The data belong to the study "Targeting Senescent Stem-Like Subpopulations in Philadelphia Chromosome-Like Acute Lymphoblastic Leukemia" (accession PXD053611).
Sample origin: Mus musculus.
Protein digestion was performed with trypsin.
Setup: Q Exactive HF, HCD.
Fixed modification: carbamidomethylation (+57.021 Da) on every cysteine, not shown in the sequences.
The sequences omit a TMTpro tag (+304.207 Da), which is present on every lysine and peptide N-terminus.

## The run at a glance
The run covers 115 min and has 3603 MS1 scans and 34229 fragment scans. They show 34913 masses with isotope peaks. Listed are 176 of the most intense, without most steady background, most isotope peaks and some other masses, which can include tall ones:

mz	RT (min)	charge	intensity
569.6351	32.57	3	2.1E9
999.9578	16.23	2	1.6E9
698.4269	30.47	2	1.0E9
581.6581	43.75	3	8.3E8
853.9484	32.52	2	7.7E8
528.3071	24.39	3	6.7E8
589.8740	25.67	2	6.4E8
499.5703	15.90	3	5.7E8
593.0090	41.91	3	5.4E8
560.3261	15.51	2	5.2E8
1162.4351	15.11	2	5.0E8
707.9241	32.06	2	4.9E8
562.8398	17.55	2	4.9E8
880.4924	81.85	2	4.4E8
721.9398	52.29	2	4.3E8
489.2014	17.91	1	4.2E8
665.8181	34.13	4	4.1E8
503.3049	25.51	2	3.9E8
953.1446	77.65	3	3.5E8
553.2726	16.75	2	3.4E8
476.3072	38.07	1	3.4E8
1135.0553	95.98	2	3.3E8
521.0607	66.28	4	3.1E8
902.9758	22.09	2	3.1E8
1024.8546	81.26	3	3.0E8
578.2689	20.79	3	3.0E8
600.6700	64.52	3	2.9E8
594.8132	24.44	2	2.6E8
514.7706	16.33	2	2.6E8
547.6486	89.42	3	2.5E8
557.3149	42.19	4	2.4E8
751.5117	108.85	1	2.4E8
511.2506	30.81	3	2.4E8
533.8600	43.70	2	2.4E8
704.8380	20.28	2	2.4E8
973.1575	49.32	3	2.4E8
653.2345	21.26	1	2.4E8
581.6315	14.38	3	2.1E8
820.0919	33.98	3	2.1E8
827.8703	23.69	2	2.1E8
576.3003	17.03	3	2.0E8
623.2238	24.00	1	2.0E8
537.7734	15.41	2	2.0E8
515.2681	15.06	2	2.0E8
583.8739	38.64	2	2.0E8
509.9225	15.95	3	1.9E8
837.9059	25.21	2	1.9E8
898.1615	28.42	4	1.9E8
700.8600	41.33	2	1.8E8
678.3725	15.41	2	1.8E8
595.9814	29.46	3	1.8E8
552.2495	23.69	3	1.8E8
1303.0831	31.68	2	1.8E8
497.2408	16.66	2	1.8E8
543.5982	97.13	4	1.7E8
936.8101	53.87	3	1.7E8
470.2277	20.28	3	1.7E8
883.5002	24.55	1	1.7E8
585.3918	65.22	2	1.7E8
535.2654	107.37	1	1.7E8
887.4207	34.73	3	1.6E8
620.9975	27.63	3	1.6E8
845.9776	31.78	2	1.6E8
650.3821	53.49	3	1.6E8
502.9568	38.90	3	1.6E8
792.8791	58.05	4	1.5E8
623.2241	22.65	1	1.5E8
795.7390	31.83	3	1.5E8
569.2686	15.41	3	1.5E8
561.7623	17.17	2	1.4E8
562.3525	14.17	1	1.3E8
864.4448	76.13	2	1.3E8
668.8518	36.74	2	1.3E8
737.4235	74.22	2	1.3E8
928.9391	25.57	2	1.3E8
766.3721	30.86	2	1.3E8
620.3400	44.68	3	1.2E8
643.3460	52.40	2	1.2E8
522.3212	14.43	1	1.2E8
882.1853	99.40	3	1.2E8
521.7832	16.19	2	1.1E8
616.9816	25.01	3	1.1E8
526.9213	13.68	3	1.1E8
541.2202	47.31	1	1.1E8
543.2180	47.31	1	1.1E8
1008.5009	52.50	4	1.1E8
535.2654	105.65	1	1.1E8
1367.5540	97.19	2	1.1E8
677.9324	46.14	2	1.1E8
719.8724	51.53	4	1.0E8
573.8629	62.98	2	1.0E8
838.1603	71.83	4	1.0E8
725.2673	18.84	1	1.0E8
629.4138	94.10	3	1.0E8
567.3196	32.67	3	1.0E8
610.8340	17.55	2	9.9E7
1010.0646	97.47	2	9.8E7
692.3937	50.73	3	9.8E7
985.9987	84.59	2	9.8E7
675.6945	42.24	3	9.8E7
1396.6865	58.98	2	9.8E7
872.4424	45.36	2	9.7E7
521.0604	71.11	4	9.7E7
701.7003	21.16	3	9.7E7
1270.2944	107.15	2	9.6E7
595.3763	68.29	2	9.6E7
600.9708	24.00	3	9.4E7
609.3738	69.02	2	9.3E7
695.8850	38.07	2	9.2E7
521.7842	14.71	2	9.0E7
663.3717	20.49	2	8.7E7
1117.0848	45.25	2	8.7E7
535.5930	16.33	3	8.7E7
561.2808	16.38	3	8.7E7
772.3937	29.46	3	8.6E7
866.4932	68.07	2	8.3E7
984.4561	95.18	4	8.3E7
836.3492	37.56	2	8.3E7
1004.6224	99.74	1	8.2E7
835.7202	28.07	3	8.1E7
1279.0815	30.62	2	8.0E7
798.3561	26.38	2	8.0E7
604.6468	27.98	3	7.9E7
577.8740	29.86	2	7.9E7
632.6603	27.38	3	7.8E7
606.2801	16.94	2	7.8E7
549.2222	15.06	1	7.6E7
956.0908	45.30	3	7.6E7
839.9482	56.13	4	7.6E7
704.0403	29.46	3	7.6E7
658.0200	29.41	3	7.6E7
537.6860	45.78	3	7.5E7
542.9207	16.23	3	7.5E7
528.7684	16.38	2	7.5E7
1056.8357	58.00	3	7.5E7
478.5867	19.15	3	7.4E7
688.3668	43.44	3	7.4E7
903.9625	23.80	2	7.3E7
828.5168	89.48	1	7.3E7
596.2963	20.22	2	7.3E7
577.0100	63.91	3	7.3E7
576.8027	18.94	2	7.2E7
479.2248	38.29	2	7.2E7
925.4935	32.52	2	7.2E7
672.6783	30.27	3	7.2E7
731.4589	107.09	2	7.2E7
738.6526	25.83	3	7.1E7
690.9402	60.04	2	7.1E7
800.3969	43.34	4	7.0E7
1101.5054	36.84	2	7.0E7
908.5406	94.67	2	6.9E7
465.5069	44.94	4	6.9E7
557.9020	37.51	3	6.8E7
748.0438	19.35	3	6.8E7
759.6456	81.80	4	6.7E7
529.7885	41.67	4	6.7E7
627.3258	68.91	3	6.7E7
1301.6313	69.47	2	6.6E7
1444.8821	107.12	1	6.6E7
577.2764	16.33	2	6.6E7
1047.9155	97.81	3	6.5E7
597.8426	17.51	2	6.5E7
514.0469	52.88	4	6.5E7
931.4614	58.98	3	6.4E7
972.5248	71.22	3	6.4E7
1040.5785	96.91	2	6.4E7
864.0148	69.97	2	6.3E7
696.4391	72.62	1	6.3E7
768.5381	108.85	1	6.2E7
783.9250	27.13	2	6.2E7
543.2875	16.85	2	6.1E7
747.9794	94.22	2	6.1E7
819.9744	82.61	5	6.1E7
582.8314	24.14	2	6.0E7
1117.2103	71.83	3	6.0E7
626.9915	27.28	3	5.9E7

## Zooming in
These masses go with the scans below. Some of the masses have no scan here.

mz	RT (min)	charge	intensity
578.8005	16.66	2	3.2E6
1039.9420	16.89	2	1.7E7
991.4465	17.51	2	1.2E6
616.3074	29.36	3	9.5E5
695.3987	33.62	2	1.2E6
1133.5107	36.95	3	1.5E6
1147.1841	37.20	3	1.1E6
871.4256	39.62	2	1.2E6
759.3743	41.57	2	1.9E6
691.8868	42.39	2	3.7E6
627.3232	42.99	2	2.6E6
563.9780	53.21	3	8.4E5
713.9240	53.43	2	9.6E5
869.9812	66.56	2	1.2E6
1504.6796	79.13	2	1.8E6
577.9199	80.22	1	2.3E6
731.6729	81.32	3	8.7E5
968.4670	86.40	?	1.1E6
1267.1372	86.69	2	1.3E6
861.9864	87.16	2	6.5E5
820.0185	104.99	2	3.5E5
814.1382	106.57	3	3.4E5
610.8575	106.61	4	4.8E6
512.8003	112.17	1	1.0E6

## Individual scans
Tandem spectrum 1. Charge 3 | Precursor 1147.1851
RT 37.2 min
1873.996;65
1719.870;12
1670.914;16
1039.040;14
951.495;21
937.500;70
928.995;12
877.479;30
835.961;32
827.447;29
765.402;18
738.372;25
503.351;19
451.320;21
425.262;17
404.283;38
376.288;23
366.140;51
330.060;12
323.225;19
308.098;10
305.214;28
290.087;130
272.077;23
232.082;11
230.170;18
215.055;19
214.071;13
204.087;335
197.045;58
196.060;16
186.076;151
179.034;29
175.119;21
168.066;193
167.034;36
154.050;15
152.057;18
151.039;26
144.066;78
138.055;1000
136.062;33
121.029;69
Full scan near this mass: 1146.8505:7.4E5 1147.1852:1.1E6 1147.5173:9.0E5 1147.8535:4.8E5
Call: VVN(HexNAc4Hex4NeuGc1)STTGPGEHLR at M+1, strong, 90%
Assignments:
138.055  ox HexNAc fragment
204.087  ox HexNAc
168.066  ox HexNAc-2H2O
186.076  ox HexNAc-H2O
290.087  ox NeuGc-H2O
144.066  ox HexNAc fragment
937.500  Y1++
1873.996  Y1
366.140  ox HexHexNAc
404.283  b1
835.961  Y0++
305.214  whole tag
376.288  a1
175.119  y1
503.351  b2
765.402  y7
425.262  y3
1670.914  Y0
1039.040  Y2++
308.098  ox NeuGc

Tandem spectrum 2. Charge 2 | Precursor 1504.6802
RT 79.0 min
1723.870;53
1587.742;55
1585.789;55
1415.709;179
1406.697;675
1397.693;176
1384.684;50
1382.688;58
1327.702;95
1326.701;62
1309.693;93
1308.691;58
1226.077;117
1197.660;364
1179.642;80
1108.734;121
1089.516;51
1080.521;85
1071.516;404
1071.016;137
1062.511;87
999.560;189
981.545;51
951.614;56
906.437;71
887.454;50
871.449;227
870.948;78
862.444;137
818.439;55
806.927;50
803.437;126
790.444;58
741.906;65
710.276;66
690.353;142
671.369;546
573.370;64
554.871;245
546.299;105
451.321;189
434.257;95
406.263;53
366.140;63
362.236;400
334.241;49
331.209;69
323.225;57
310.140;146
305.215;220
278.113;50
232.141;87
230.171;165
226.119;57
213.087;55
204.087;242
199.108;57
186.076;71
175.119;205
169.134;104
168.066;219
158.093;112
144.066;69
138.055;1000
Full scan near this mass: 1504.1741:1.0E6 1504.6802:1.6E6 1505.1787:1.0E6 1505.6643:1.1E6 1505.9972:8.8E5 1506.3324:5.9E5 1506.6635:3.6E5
Call: GPPDFS(ph)S(ph)DEEREPTPVLGSGASVGR at M+1, very strong, 99%
Assignments:
671.369  b4
362.236  b1
1197.660  y13
871.449  y17++ iso1
305.215  whole tag
175.119  y1
999.560  y11
310.140  PPD internal
690.353  y8
803.437  y9
158.093  y1-NH3
546.299  y6
1327.702  y14 iso1
1309.693  y14-H2O iso1
232.141  y2
1179.642  y13-H2O
870.948  y17++
331.209  y3
741.906  y15++
1326.701  y14
1308.691  y14-H2O
790.444  a5
818.439  b5
1723.870  y17-NH3
981.545  y11-H2O
887.454  b6-H3PO4
334.241  a1

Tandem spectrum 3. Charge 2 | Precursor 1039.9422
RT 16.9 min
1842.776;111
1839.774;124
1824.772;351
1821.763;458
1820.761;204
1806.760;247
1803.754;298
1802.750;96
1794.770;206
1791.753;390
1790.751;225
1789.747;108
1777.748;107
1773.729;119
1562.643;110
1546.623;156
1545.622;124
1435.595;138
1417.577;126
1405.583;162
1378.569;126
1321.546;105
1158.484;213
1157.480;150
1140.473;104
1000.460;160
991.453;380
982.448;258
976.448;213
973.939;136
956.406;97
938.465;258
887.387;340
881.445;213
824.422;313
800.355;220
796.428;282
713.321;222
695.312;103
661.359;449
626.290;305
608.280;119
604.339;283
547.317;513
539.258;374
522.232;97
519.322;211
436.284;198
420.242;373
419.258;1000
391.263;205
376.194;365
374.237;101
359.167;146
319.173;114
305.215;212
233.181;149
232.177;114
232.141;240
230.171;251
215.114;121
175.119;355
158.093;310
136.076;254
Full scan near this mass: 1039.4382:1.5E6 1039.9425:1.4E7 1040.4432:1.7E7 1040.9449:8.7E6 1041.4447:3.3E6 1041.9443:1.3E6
Call: NQGGYGGSS(ph)SSSSYGSGR, strong, 85%; NQGGYGGS(ph)SSSSSYGSGR, very weak, 10%
Localization is not certain.
Assignments for the first candidate:
419.258  b1
547.317  b2
661.359  b4
539.258  y5
376.194  y4
175.119  y1
887.387  y9
824.422  b5
158.093  y1-NH3
626.290  y6
604.339  b3
796.428  a5
938.465  b7
136.076  Y immonium
232.141  y2
713.321  y7
800.355  y8
1158.484  y13-H3PO4 iso1
881.445  b6
305.215  whole tag
519.322  a2
391.263  a1
1157.480  y13-H3PO4
359.167  y4-NH3
1435.595  b12-H2O
215.114  y2-NH3
608.280  y6-H2O
319.173  y3
1562.643  y17-H3PO4
695.312  y7-H2O
522.232  y5-NH3
956.406  y10-H3PO4

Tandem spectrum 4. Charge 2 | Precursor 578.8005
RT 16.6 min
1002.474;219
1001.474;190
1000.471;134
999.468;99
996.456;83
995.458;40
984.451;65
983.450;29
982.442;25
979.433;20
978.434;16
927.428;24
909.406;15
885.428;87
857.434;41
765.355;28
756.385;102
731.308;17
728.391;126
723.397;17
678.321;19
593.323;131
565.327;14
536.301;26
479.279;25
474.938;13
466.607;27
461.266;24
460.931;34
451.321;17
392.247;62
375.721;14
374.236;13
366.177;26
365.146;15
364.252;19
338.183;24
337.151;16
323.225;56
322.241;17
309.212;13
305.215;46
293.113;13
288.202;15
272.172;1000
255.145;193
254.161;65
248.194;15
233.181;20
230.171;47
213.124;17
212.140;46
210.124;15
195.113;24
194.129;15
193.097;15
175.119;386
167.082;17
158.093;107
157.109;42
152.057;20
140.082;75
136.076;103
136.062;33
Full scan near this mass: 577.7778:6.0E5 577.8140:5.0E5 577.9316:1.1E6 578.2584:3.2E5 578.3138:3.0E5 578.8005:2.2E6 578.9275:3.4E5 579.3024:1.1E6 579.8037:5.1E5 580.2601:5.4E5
Call: SSGGYEPR, very strong, 99%
Assignments:
272.172  y2
175.119  y1
255.145  y2-NH3
593.323  b4
728.391  a5
158.093  y1-NH3
136.076  Y immonium
756.385  b5
885.428  b6
254.161  y2-H2O
392.247  b1
305.215  whole tag
157.109  y1-H2O
857.434  a6
765.355  y7
536.301  b3
479.279  b2
461.266  b2-H2O
364.252  a1
678.321  y6
365.146  SGGY internal
565.327  a4
293.113  YE internal

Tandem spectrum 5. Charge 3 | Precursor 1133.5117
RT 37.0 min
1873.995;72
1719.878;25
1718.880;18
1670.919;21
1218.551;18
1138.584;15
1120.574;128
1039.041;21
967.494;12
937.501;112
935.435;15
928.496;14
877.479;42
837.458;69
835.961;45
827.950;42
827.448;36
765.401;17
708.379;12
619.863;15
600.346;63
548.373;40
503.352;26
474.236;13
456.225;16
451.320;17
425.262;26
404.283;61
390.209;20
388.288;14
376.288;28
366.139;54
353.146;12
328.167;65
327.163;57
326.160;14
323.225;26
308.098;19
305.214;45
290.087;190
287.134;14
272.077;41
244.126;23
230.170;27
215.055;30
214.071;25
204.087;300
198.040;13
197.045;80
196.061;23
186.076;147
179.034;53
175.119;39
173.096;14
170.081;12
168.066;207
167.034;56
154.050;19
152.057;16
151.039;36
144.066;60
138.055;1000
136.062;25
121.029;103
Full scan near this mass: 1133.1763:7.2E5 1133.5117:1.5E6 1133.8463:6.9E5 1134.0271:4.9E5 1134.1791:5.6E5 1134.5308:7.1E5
Call: VVN(HexNAc3Hex5NeuGc1)STTGPGEHLR at M+1, strong, 90%
Assignments:
138.055  ox HexNAc fragment
204.087  ox HexNAc
168.066  ox HexNAc-2H2O
290.087  ox NeuGc-H2O
186.076  ox HexNAc-H2O
937.501  Y1++
1873.995  Y1
404.283  b1
144.066  ox HexNAc fragment
366.139  ox HexHexNAc
835.961  Y0++
305.214  whole tag
175.119  y1
376.288  a1
503.352  b2
425.262  y3
1670.919  Y0
1039.041  Y2++
308.098  ox NeuGc
765.401  y7
708.379  y6
967.494  y9

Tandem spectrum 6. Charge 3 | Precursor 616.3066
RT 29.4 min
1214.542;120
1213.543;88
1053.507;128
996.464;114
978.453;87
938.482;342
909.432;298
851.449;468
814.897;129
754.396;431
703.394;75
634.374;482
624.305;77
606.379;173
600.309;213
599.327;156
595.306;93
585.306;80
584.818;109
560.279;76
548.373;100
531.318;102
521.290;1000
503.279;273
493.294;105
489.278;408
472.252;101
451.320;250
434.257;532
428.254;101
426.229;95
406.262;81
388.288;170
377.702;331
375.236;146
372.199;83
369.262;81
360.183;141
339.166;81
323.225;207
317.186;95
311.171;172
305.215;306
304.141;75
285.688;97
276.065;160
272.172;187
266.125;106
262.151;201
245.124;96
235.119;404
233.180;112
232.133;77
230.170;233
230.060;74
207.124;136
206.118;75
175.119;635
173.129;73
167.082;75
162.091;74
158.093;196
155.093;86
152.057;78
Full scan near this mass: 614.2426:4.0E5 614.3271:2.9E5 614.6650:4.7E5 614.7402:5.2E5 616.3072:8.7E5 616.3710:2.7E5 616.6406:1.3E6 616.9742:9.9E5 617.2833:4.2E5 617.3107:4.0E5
Call: ESLCDSPHQNLSR, very strong, 99%
Assignments:
521.290  b2
175.119  y1
434.257  b1
634.374  b3
851.449  y7
754.396  y6
489.278  y4
235.119  PH internal
938.482  y8
377.702  y6++
305.215  whole tag
909.432  b5
503.279  b2-H2O
600.309  y5-NH3
262.151  y2
158.093  y1-NH3
606.379  a3
276.065  CD internal
599.327  y5-H2O
375.236  y3
207.124  PH-CO internal
1053.507  y9
1214.542  y10 iso1
996.464  b6
266.125  HQ internal
493.294  a2
472.252  y4-NH3
245.124  y2-NH3
426.229  y7++
1213.543  y10
978.453  b6-H2O
406.262  a1

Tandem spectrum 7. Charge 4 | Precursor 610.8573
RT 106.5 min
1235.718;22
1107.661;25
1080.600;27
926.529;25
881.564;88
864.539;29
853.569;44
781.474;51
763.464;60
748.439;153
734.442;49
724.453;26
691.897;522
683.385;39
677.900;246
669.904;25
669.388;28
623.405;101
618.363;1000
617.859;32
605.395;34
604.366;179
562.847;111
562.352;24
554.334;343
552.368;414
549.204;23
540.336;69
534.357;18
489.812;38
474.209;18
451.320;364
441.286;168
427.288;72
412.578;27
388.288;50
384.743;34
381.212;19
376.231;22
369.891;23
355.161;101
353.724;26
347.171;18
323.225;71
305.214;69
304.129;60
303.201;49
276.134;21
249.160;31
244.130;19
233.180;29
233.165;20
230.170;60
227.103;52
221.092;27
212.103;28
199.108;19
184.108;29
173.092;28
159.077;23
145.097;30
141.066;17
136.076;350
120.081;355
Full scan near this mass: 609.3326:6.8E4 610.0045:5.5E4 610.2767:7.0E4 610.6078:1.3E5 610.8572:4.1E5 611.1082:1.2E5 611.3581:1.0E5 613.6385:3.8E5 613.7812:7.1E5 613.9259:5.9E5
Call: RLHGLPEQFLYGTATK at M+1, very strong, 99%
Assignments:
618.363  b8++
691.897  b9++
552.368  y2
451.320  y1
120.081  F immonium
136.076  Y immonium
554.334  b7++
441.286  b5++
748.439  b10++
623.405  y3
355.161  PEQ internal
881.564  b5
305.214  whole tag
763.464  y5-H2O
227.103  PE internal
781.474  y5
303.201  y3-H2O++
853.569  a5
683.385  b9-NH3++
489.812  b6++
384.743  b4++
605.395  y3-H2O
145.097  TA-CO internal
864.539  b5-NH3
173.092  TA internal
221.092  YG internal
412.578  b8+++
353.724  y4-H2O++
724.453  y4
926.529  y6-H2O
1107.661  b7
159.077  GT internal
369.891  b7+++
376.231  b4-NH3++
1235.718  b8
276.134  QF internal
199.108  PE-CO internal
534.357  y2-H2O
141.066  GT-H2O internal

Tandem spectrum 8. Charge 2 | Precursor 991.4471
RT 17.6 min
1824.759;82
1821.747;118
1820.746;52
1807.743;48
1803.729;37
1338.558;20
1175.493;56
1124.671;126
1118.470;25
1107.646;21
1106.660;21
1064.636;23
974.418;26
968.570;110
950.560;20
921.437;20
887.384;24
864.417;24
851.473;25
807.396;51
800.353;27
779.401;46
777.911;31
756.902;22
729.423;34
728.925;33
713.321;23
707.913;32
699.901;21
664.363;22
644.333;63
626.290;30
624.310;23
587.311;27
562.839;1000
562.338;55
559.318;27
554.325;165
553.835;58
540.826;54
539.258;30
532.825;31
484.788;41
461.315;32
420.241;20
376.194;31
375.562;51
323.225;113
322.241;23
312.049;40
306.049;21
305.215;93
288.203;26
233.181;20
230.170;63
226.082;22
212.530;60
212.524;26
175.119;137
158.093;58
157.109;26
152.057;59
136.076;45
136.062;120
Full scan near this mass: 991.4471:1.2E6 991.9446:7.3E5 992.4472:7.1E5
Relative to scan 3, this peptide measures about 96.99 Da lighter. The peaks in common include scan 3's y1, y4, y5, y6, y7, y8 and y9.
Call: NQ(-nh3)GGYGGSSSSSSYGSGR, weak, 60%; N(-nh3)QGGYGGSSSSSSYGSGR, very weak, 15%
Localization is not certain.
Assignments for the first candidate:
175.119  y1
305.215  whole tag
644.333  b4
158.093  y1-NH3
1175.493  y13
807.396  b5
779.401  a5
136.076  Y immonium
376.194  y4
626.290  y6
539.258  y5
587.311  b3
800.353  y8
559.318  a3
157.109  y1-H2O
974.418  y10
1118.470  y12
887.384  y9
864.417  b6
713.321  y7
226.082  Q(-nh3)GG internal
1338.558  y14
921.437  b7

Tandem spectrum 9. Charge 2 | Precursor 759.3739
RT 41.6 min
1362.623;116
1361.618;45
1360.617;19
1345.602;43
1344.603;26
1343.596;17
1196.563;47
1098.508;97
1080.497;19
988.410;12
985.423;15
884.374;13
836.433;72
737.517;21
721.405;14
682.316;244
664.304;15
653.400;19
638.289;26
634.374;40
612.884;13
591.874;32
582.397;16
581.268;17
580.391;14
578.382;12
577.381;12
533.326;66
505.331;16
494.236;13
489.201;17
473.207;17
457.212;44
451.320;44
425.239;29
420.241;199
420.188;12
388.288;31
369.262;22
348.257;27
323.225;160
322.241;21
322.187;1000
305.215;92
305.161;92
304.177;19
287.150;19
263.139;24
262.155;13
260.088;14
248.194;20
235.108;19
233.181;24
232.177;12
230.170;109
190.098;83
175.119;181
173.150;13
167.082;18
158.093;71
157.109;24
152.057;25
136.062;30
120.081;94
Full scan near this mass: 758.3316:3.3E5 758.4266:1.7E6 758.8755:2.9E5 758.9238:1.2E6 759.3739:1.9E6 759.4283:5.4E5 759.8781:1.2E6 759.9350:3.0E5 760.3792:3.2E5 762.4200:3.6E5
Call: DITSDTSGDFR, very strong, 99%
Assignments:
322.187  y2
682.316  y6
420.241  b1
175.119  y1
1098.508  y10
120.081  F immonium
305.215  whole tag
305.161  y2-NH3
836.433  b5
158.093  y1-NH3
533.326  b2
1196.563  b9
634.374  b3
157.109  y1-H2O
304.177  y2-H2O
1080.497  y10-H2O
581.268  y5
505.331  a2
664.304  y6-H2O
985.423  y9
260.088  SGD internal
721.405  b4
494.236  y4
884.374  y8
420.188  y3-NH3

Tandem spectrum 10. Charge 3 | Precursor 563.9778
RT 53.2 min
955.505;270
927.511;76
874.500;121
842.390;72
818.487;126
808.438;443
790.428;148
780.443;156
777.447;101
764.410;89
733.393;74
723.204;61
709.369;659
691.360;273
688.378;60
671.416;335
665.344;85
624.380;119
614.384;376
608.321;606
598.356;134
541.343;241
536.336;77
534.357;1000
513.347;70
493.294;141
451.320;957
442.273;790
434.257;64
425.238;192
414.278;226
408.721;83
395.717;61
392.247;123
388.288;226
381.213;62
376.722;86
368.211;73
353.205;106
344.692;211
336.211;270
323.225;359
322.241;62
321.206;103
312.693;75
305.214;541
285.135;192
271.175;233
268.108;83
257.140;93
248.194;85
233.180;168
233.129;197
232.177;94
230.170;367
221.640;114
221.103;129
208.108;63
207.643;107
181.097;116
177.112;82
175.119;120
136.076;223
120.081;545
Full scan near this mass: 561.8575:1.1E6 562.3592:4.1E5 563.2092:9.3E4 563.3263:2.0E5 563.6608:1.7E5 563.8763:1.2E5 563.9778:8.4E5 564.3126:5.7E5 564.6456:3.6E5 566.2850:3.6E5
Call: STDTVFHM(ox)K, very strong, 99%
Assignments:
534.357  y2-CH4SO
451.320  y1
709.369  b4
608.321  b3
120.081  F immonium
305.214  whole tag
808.438  b5
671.416  y3-CH4SO
691.360  b4-H2O
336.211  y3-CH4SO++
955.505  b6
780.443  a5
790.428  b5-H2O
493.294  b2
598.356  y2
818.487  y4-CH4SO
392.247  b1
927.511  a6
368.211  y3++

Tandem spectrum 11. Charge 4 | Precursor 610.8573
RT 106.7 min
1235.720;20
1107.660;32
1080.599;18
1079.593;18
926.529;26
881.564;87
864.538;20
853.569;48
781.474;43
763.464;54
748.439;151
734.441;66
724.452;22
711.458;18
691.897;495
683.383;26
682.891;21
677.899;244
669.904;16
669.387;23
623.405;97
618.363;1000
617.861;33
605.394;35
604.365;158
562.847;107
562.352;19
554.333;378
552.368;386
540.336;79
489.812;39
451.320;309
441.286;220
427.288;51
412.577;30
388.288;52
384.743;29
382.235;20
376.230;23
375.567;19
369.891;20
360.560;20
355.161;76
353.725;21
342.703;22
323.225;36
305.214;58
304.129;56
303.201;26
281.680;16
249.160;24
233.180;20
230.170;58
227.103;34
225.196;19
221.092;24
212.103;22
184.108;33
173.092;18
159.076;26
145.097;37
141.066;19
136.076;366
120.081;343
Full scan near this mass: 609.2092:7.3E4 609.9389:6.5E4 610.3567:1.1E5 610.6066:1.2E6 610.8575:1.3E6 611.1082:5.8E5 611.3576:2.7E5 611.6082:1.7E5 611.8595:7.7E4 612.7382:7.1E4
Call: RLHGLPEQFLYGTATK at M+1, very strong, 99%
Assignments:
618.363  b8++
691.897  b9++
552.368  y2
554.333  b7++
136.076  Y immonium
120.081  F immonium
451.320  y1
441.286  b5++
748.439  b10++
623.405  y3
881.564  b5
355.161  PEQ internal
305.214  whole tag
763.464  y5-H2O
853.569  a5
781.474  y5
489.812  b6++
145.097  TA-CO internal
605.394  y3-H2O
227.103  PE internal
1107.660  b7
412.577  b8+++
384.743  b4++
926.529  y6-H2O
303.201  y3-H2O++
683.383  b9-NH3++
159.076  GT internal
221.092  YG internal
376.230  b4-NH3++
724.452  y4
353.725  y4-H2O++
682.891  b9-H2O++
382.235  y5-H2O++
1235.720  b8
369.891  b7+++
864.538  b5-NH3
141.066  GT-H2O internal
173.092  TA internal
711.458  b3

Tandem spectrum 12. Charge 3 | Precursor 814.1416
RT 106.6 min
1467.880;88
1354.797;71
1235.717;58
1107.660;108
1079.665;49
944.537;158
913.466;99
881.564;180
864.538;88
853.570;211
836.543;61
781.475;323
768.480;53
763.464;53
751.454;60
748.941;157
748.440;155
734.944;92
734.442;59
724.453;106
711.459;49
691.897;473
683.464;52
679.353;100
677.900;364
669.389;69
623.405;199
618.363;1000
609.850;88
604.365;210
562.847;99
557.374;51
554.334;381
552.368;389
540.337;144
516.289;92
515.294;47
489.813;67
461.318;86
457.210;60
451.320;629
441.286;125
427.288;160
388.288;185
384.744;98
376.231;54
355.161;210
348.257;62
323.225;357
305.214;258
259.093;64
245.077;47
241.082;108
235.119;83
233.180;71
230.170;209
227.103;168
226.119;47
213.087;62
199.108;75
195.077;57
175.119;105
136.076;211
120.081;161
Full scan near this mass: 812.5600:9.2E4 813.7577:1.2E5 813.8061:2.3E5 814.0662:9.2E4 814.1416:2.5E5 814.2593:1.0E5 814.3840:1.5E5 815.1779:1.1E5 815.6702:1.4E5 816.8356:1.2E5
Call: RLHGLPEQFLYGTATK at M+1, very strong, 99%
Assignments:
618.363  b8++
451.320  y1
691.897  b9++
552.368  y2
554.334  b7++
781.475  y5
305.214  whole tag
853.570  a5
136.076  Y immonium
355.161  PEQ internal
623.405  y3
881.564  b5
227.103  PE internal
120.081  F immonium
944.537  y6
748.941  b10++ iso1
748.440  b10++
441.286  b5++
1107.660  b7
724.453  y4
384.744  b4++
864.538  b5-NH3
609.850  b8-NH3++
461.318  b1
199.108  PE-CO internal
489.813  b6++
751.454  b4-NH3
1235.717  b8
376.231  b4-NH3++
763.464  y5-H2O
768.480  b4
683.464  a3
557.374  b2-NH3
711.459  b3
1079.665  a7

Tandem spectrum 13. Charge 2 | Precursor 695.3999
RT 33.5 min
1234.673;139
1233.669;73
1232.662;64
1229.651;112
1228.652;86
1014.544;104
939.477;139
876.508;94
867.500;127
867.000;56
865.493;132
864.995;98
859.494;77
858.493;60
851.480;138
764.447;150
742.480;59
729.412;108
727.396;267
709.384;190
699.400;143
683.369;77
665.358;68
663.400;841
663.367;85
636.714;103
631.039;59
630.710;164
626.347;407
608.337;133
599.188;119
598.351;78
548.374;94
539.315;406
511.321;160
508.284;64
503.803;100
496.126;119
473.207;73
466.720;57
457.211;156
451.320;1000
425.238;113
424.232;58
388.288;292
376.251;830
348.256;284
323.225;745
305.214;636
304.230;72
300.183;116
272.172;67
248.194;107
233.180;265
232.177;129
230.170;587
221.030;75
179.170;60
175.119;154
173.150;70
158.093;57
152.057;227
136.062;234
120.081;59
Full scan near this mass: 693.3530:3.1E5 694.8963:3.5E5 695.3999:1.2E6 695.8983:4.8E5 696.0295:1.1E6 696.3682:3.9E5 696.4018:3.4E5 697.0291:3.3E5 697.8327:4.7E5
Call: AYSTPDK, very strong, 98%
Assignments:
451.320  y1
663.400  y3
376.251  b1
305.214  whole tag
626.347  b3
539.315  b2
348.256  a1
727.396  b4
709.384  b4-H2O
511.321  a2
764.447  y4
699.400  a4
939.477  b6
851.480  y5
608.337  b3-H2O
1014.544  y6
598.351  a3

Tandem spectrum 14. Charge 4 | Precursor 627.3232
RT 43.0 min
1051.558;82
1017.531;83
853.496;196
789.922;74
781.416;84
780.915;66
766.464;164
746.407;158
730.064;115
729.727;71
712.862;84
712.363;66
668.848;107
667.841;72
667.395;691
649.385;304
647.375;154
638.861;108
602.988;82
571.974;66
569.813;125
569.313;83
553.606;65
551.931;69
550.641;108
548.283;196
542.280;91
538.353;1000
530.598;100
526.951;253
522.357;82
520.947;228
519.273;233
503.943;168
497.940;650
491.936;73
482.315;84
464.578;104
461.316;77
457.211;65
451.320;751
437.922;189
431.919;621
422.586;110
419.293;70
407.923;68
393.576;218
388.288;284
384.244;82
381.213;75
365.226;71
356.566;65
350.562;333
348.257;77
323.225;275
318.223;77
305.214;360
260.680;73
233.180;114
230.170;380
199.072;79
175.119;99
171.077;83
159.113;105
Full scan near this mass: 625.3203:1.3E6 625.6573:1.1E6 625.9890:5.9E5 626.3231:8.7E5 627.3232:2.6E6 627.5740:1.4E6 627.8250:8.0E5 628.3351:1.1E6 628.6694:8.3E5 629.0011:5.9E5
Call: RS(ph)KSEDM(ox)DSVESK, weak, 50%; RSKS(ph)EDM(ox)DSVESK, weak, 45%
Localization is not certain.
Assignments for the first candidate:
538.353  y2
451.320  y1
667.395  y3
305.214  whole tag
649.385  y3-H2O
853.496  y5
766.464  y4
647.375  b6-H3PO4++
464.578  b6+++
1051.558  y7-CH4SO
461.316  b1
551.931  b8+++

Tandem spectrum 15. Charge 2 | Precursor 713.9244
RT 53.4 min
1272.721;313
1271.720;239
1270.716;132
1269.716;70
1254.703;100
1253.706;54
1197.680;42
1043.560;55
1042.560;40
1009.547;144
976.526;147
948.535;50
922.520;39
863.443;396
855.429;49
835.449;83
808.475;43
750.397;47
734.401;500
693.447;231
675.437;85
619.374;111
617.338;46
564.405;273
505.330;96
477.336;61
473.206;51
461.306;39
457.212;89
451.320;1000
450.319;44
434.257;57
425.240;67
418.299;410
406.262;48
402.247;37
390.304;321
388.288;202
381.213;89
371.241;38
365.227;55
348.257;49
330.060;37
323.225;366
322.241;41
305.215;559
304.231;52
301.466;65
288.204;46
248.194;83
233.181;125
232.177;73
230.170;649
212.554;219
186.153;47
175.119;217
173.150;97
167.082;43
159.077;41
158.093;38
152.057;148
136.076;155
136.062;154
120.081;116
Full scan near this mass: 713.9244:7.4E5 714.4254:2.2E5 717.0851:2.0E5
Call: LSNDEIK, very strong, 99%
Assignments:
451.320  y1
305.215  whole tag
734.401  b4
418.299  b1
863.443  b5
390.304  a1
564.405  y2
693.447  y3
976.526  b6
1009.547  y6
619.374  b3
505.330  b2
675.437  y3-H2O
835.449  a5
477.336  a2
948.535  a6
808.475  y4
922.520  y5

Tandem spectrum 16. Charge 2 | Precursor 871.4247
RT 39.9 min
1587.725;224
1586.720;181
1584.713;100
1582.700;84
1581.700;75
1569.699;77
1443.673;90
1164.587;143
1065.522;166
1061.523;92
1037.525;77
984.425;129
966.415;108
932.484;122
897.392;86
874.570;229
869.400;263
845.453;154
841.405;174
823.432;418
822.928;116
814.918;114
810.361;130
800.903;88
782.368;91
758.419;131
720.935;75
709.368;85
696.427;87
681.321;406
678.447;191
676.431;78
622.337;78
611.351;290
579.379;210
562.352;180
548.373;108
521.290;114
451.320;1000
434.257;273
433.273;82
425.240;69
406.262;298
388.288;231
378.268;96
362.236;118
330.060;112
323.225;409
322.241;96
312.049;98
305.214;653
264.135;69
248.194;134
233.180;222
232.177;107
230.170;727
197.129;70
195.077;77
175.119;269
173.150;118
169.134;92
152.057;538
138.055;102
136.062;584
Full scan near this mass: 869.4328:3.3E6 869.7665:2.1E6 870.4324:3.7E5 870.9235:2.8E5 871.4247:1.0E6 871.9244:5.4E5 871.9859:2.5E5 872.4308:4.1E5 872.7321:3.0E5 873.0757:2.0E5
Call: TCDESSFCK, very strong, 99%
Assignments:
451.320  y1
305.214  whole tag
681.321  b3
406.262  b1
611.351  y2
869.400  a5
845.453  y4
758.419  y3
810.361  b4
984.425  b6
932.484  y5
966.415  b6-H2O
378.268  a1
1061.523  y6
782.368  a4
897.392  b5

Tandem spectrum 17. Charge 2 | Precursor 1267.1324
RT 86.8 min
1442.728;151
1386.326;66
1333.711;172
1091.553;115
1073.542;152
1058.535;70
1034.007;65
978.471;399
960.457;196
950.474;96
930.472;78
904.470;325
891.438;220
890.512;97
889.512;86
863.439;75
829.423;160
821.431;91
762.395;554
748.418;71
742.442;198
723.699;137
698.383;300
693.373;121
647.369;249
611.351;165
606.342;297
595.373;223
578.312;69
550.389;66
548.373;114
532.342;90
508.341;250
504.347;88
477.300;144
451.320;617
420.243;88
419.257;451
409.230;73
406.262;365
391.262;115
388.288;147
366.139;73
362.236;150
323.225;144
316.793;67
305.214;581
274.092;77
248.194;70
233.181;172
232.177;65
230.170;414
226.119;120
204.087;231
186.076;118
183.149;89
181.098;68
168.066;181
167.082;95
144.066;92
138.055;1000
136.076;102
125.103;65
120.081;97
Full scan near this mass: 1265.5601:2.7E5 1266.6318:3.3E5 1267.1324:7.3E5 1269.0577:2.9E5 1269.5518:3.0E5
Call: NIDDESLPSSIQTMSCK, strong, 90%
Assignments:
451.320  y1
305.214  whole tag
762.395  b4
419.257  b1
978.471  b6
698.383  y3
647.369  b3
891.438  b5
960.457  b6-H2O
611.351  y2
829.423  y4
1073.542  b7-H2O
1442.728  y10
1091.553  b7
391.262  a1
950.474  a6
532.342  b2
504.347  a2
930.472  y5
863.439  a5
1058.535  y6

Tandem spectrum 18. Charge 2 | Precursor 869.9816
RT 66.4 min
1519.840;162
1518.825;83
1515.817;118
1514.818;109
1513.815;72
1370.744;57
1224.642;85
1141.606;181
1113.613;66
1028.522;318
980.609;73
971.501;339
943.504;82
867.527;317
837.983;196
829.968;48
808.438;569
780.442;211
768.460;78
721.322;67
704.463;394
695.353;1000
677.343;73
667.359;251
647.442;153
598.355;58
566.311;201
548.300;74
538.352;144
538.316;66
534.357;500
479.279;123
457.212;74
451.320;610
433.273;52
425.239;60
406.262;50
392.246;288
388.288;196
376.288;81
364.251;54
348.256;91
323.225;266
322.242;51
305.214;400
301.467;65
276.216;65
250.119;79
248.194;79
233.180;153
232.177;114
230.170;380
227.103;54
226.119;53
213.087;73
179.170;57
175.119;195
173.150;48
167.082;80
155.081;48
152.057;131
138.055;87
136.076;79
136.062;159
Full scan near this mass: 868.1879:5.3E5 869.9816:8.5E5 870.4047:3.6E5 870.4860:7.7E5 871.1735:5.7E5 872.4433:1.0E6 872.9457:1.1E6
Call: SSSEIYGLM(ox)K, very strong, 99%
Assignments:
695.353  b4
451.320  y1
808.438  b5
534.357  y2-CH4SO
305.214  whole tag
704.463  y4-CH4SO
971.501  b6
1028.522  b7
867.527  y5-CH4SO
392.246  b1
667.359  a4
780.442  a5
566.311  b3
837.983  precursor-CH4SO++
1141.606  b8
647.442  y3-CH4SO
479.279  b2
1224.642  b9-CH4SO
943.504  a6
136.076  Y immonium
768.460  y4
548.300  b3-H2O
980.609  y6-CH4SO
677.343  b4-H2O
1113.613  a8
538.316  a3
598.355  y2
364.251  a1

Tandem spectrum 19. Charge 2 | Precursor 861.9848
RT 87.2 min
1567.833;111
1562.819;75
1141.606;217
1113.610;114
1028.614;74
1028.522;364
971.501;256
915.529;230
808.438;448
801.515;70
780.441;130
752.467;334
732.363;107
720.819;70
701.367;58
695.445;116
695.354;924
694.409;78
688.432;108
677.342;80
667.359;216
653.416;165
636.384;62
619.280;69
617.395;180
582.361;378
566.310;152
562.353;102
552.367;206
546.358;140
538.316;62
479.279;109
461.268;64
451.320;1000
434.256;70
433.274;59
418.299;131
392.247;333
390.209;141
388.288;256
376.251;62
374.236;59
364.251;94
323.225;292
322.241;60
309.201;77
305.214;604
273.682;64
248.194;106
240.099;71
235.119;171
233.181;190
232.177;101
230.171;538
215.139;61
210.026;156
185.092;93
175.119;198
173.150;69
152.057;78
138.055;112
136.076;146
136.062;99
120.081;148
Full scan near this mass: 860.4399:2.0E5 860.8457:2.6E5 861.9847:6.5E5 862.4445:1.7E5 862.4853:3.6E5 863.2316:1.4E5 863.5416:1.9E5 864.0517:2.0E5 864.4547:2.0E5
Relative to scan 18, the neutral mass is about 15.99 Da lighter. Shared peaks include scan 18's b2, b3, b4, b5, b6, b7, b8 and y1. Moved by the same mass: that scan's y2 to 582.361, y4 to 752.467.
Call: SSSEIYGLMK, very strong, 99%
Assignments:
451.320  y1
695.354  b4
305.214  whole tag
808.438  b5
582.361  y2
1028.522  b7
752.467  y4
392.247  b1
971.501  b6
915.529  y5
1141.606  b8
667.359  a4
566.310  b3
136.076  Y immonium
780.441  a5
695.445  y3
1113.610  a8
479.279  b2
364.251  a1
677.342  b4-H2O
1028.614  y6
461.268  b2-H2O
538.316  a3

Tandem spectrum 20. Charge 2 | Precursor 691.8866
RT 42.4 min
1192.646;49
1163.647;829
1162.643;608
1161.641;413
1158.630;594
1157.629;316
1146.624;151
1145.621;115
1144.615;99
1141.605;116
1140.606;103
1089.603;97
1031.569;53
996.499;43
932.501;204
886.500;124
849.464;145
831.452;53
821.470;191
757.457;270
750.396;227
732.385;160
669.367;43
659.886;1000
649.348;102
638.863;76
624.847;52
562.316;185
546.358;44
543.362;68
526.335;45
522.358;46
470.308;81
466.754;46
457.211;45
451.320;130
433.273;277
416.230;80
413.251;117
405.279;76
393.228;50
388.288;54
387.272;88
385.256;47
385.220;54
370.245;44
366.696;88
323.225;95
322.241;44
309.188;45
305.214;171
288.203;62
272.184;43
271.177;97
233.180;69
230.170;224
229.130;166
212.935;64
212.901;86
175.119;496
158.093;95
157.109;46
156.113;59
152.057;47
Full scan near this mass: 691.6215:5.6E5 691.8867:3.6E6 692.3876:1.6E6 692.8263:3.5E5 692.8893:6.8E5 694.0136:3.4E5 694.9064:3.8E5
Call: QESTVM(ox)VLR, very strong, 99%
Assignments:
659.886  precursor-CH4SO++
175.119  y1
433.273  b1
757.457  y7-CH4SO
750.396  b4
932.501  b6-CH4SO
821.470  a5
562.316  b2
305.214  whole tag
732.385  b4-H2O
849.464  b5
886.500  y8-CH4SO
649.348  b3
271.177  y2-NH3
158.093  y1-NH3
387.272  y3
470.308  y4-CH4SO
405.279  a1
288.203  y2
1031.569  b7-CH4SO
831.452  b5-H2O
157.109  y1-H2O
370.245  y3-NH3
996.499  b6

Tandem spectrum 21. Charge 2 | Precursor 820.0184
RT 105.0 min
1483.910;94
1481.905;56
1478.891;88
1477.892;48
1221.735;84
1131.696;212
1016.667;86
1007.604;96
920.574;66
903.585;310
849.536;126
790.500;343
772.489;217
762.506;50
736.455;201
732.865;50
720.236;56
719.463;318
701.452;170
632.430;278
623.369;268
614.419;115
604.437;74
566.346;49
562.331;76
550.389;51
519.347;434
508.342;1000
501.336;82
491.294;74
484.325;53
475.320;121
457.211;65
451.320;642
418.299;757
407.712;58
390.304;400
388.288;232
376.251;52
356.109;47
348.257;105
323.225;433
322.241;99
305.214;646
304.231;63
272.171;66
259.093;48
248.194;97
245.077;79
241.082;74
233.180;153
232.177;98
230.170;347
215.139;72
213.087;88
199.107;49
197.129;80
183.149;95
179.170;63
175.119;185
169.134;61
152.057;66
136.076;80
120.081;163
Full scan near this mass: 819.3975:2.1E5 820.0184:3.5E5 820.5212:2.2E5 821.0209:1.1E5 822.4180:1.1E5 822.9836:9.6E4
Call: LTLSALLDGK, strong, 95%
Assignments:
508.342  y2
418.299  b1
305.214  whole tag
451.320  y1
519.347  b2
390.304  a1
790.500  b5
719.463  b4
903.585  b6
632.430  b3
623.369  y3
772.489  b5-H2O
1131.696  b8
736.455  y4
701.452  b4-H2O
849.536  y5
614.419  b3-H2O
1007.604  y7
1016.667  b7
1221.735  y9
501.336  b2-H2O
197.129  TL-H2O internal
604.437  a3
215.139  TL internal
920.574  y6
762.506  a5

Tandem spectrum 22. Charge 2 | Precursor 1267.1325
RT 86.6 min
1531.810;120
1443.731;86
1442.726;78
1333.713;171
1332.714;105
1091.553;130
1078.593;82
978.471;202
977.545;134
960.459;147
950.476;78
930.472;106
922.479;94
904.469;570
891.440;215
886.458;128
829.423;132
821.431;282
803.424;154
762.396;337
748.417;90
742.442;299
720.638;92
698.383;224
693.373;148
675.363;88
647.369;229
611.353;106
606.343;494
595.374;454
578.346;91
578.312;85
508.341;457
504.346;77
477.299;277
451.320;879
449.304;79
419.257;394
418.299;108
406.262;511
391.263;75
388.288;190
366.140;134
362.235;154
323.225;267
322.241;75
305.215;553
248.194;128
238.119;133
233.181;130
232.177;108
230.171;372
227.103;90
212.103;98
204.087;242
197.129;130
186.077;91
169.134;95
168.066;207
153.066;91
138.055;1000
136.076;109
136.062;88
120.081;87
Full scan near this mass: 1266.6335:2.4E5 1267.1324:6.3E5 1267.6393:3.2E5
Same precursor as scan 17 and at about the same time. Shared peaks include that scan's b6, b7, y1, y2, y3, y4, y5 and y10.
Call: NIDDESLPSSIQTMSCK, strong, 90%
Assignments:
451.320  y1
305.215  whole tag
419.257  b1
762.396  b4
647.369  b3
698.383  y3
891.440  b5
978.471  b6
960.459  b6-H2O
829.423  y4
1091.553  b7
611.353  y2
930.472  y5
1443.731  y10 iso1
1442.726  y10
950.476  a6
504.346  a2
391.263  a1

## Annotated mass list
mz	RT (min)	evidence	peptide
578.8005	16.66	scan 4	SSGGYEPR
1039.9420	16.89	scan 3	NQGGYGGSS(ph)SSSSYGSGR (site uncertain)
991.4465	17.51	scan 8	NQ(-nh3)GGYGGSSSSSSYGSGR (uncertain)
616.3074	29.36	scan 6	ESLCDSPHQNLSR
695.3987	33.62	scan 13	AYSTPDK
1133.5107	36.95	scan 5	VVN(HexNAc3Hex5NeuGc1)STTGPGEHLR at M+1
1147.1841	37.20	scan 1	VVN(HexNAc4Hex4NeuGc1)STTGPGEHLR at M+1
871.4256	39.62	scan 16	TCDESSFCK
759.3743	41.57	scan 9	DITSDTSGDFR
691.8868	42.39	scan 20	QESTVM(ox)VLR
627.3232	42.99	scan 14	RS(ph)KSEDM(ox)DSVESK (site uncertain)
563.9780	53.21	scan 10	STDTVFHM(ox)K
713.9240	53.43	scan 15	LSNDEIK
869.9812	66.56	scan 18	SSSEIYGLM(ox)K
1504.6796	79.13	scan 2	GPPDFS(ph)S(ph)DEEREPTPVLGSGASVGR at M+1
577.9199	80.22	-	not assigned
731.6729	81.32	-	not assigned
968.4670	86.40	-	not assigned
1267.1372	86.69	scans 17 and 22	NIDDESLPSSIQTMSCK
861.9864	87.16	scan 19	SSSEIYGLMK
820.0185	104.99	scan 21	LTLSALLDGK
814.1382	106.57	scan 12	RLHGLPEQFLYGTATK at M+1
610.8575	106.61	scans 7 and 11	RLHGLPEQFLYGTATK at M+1
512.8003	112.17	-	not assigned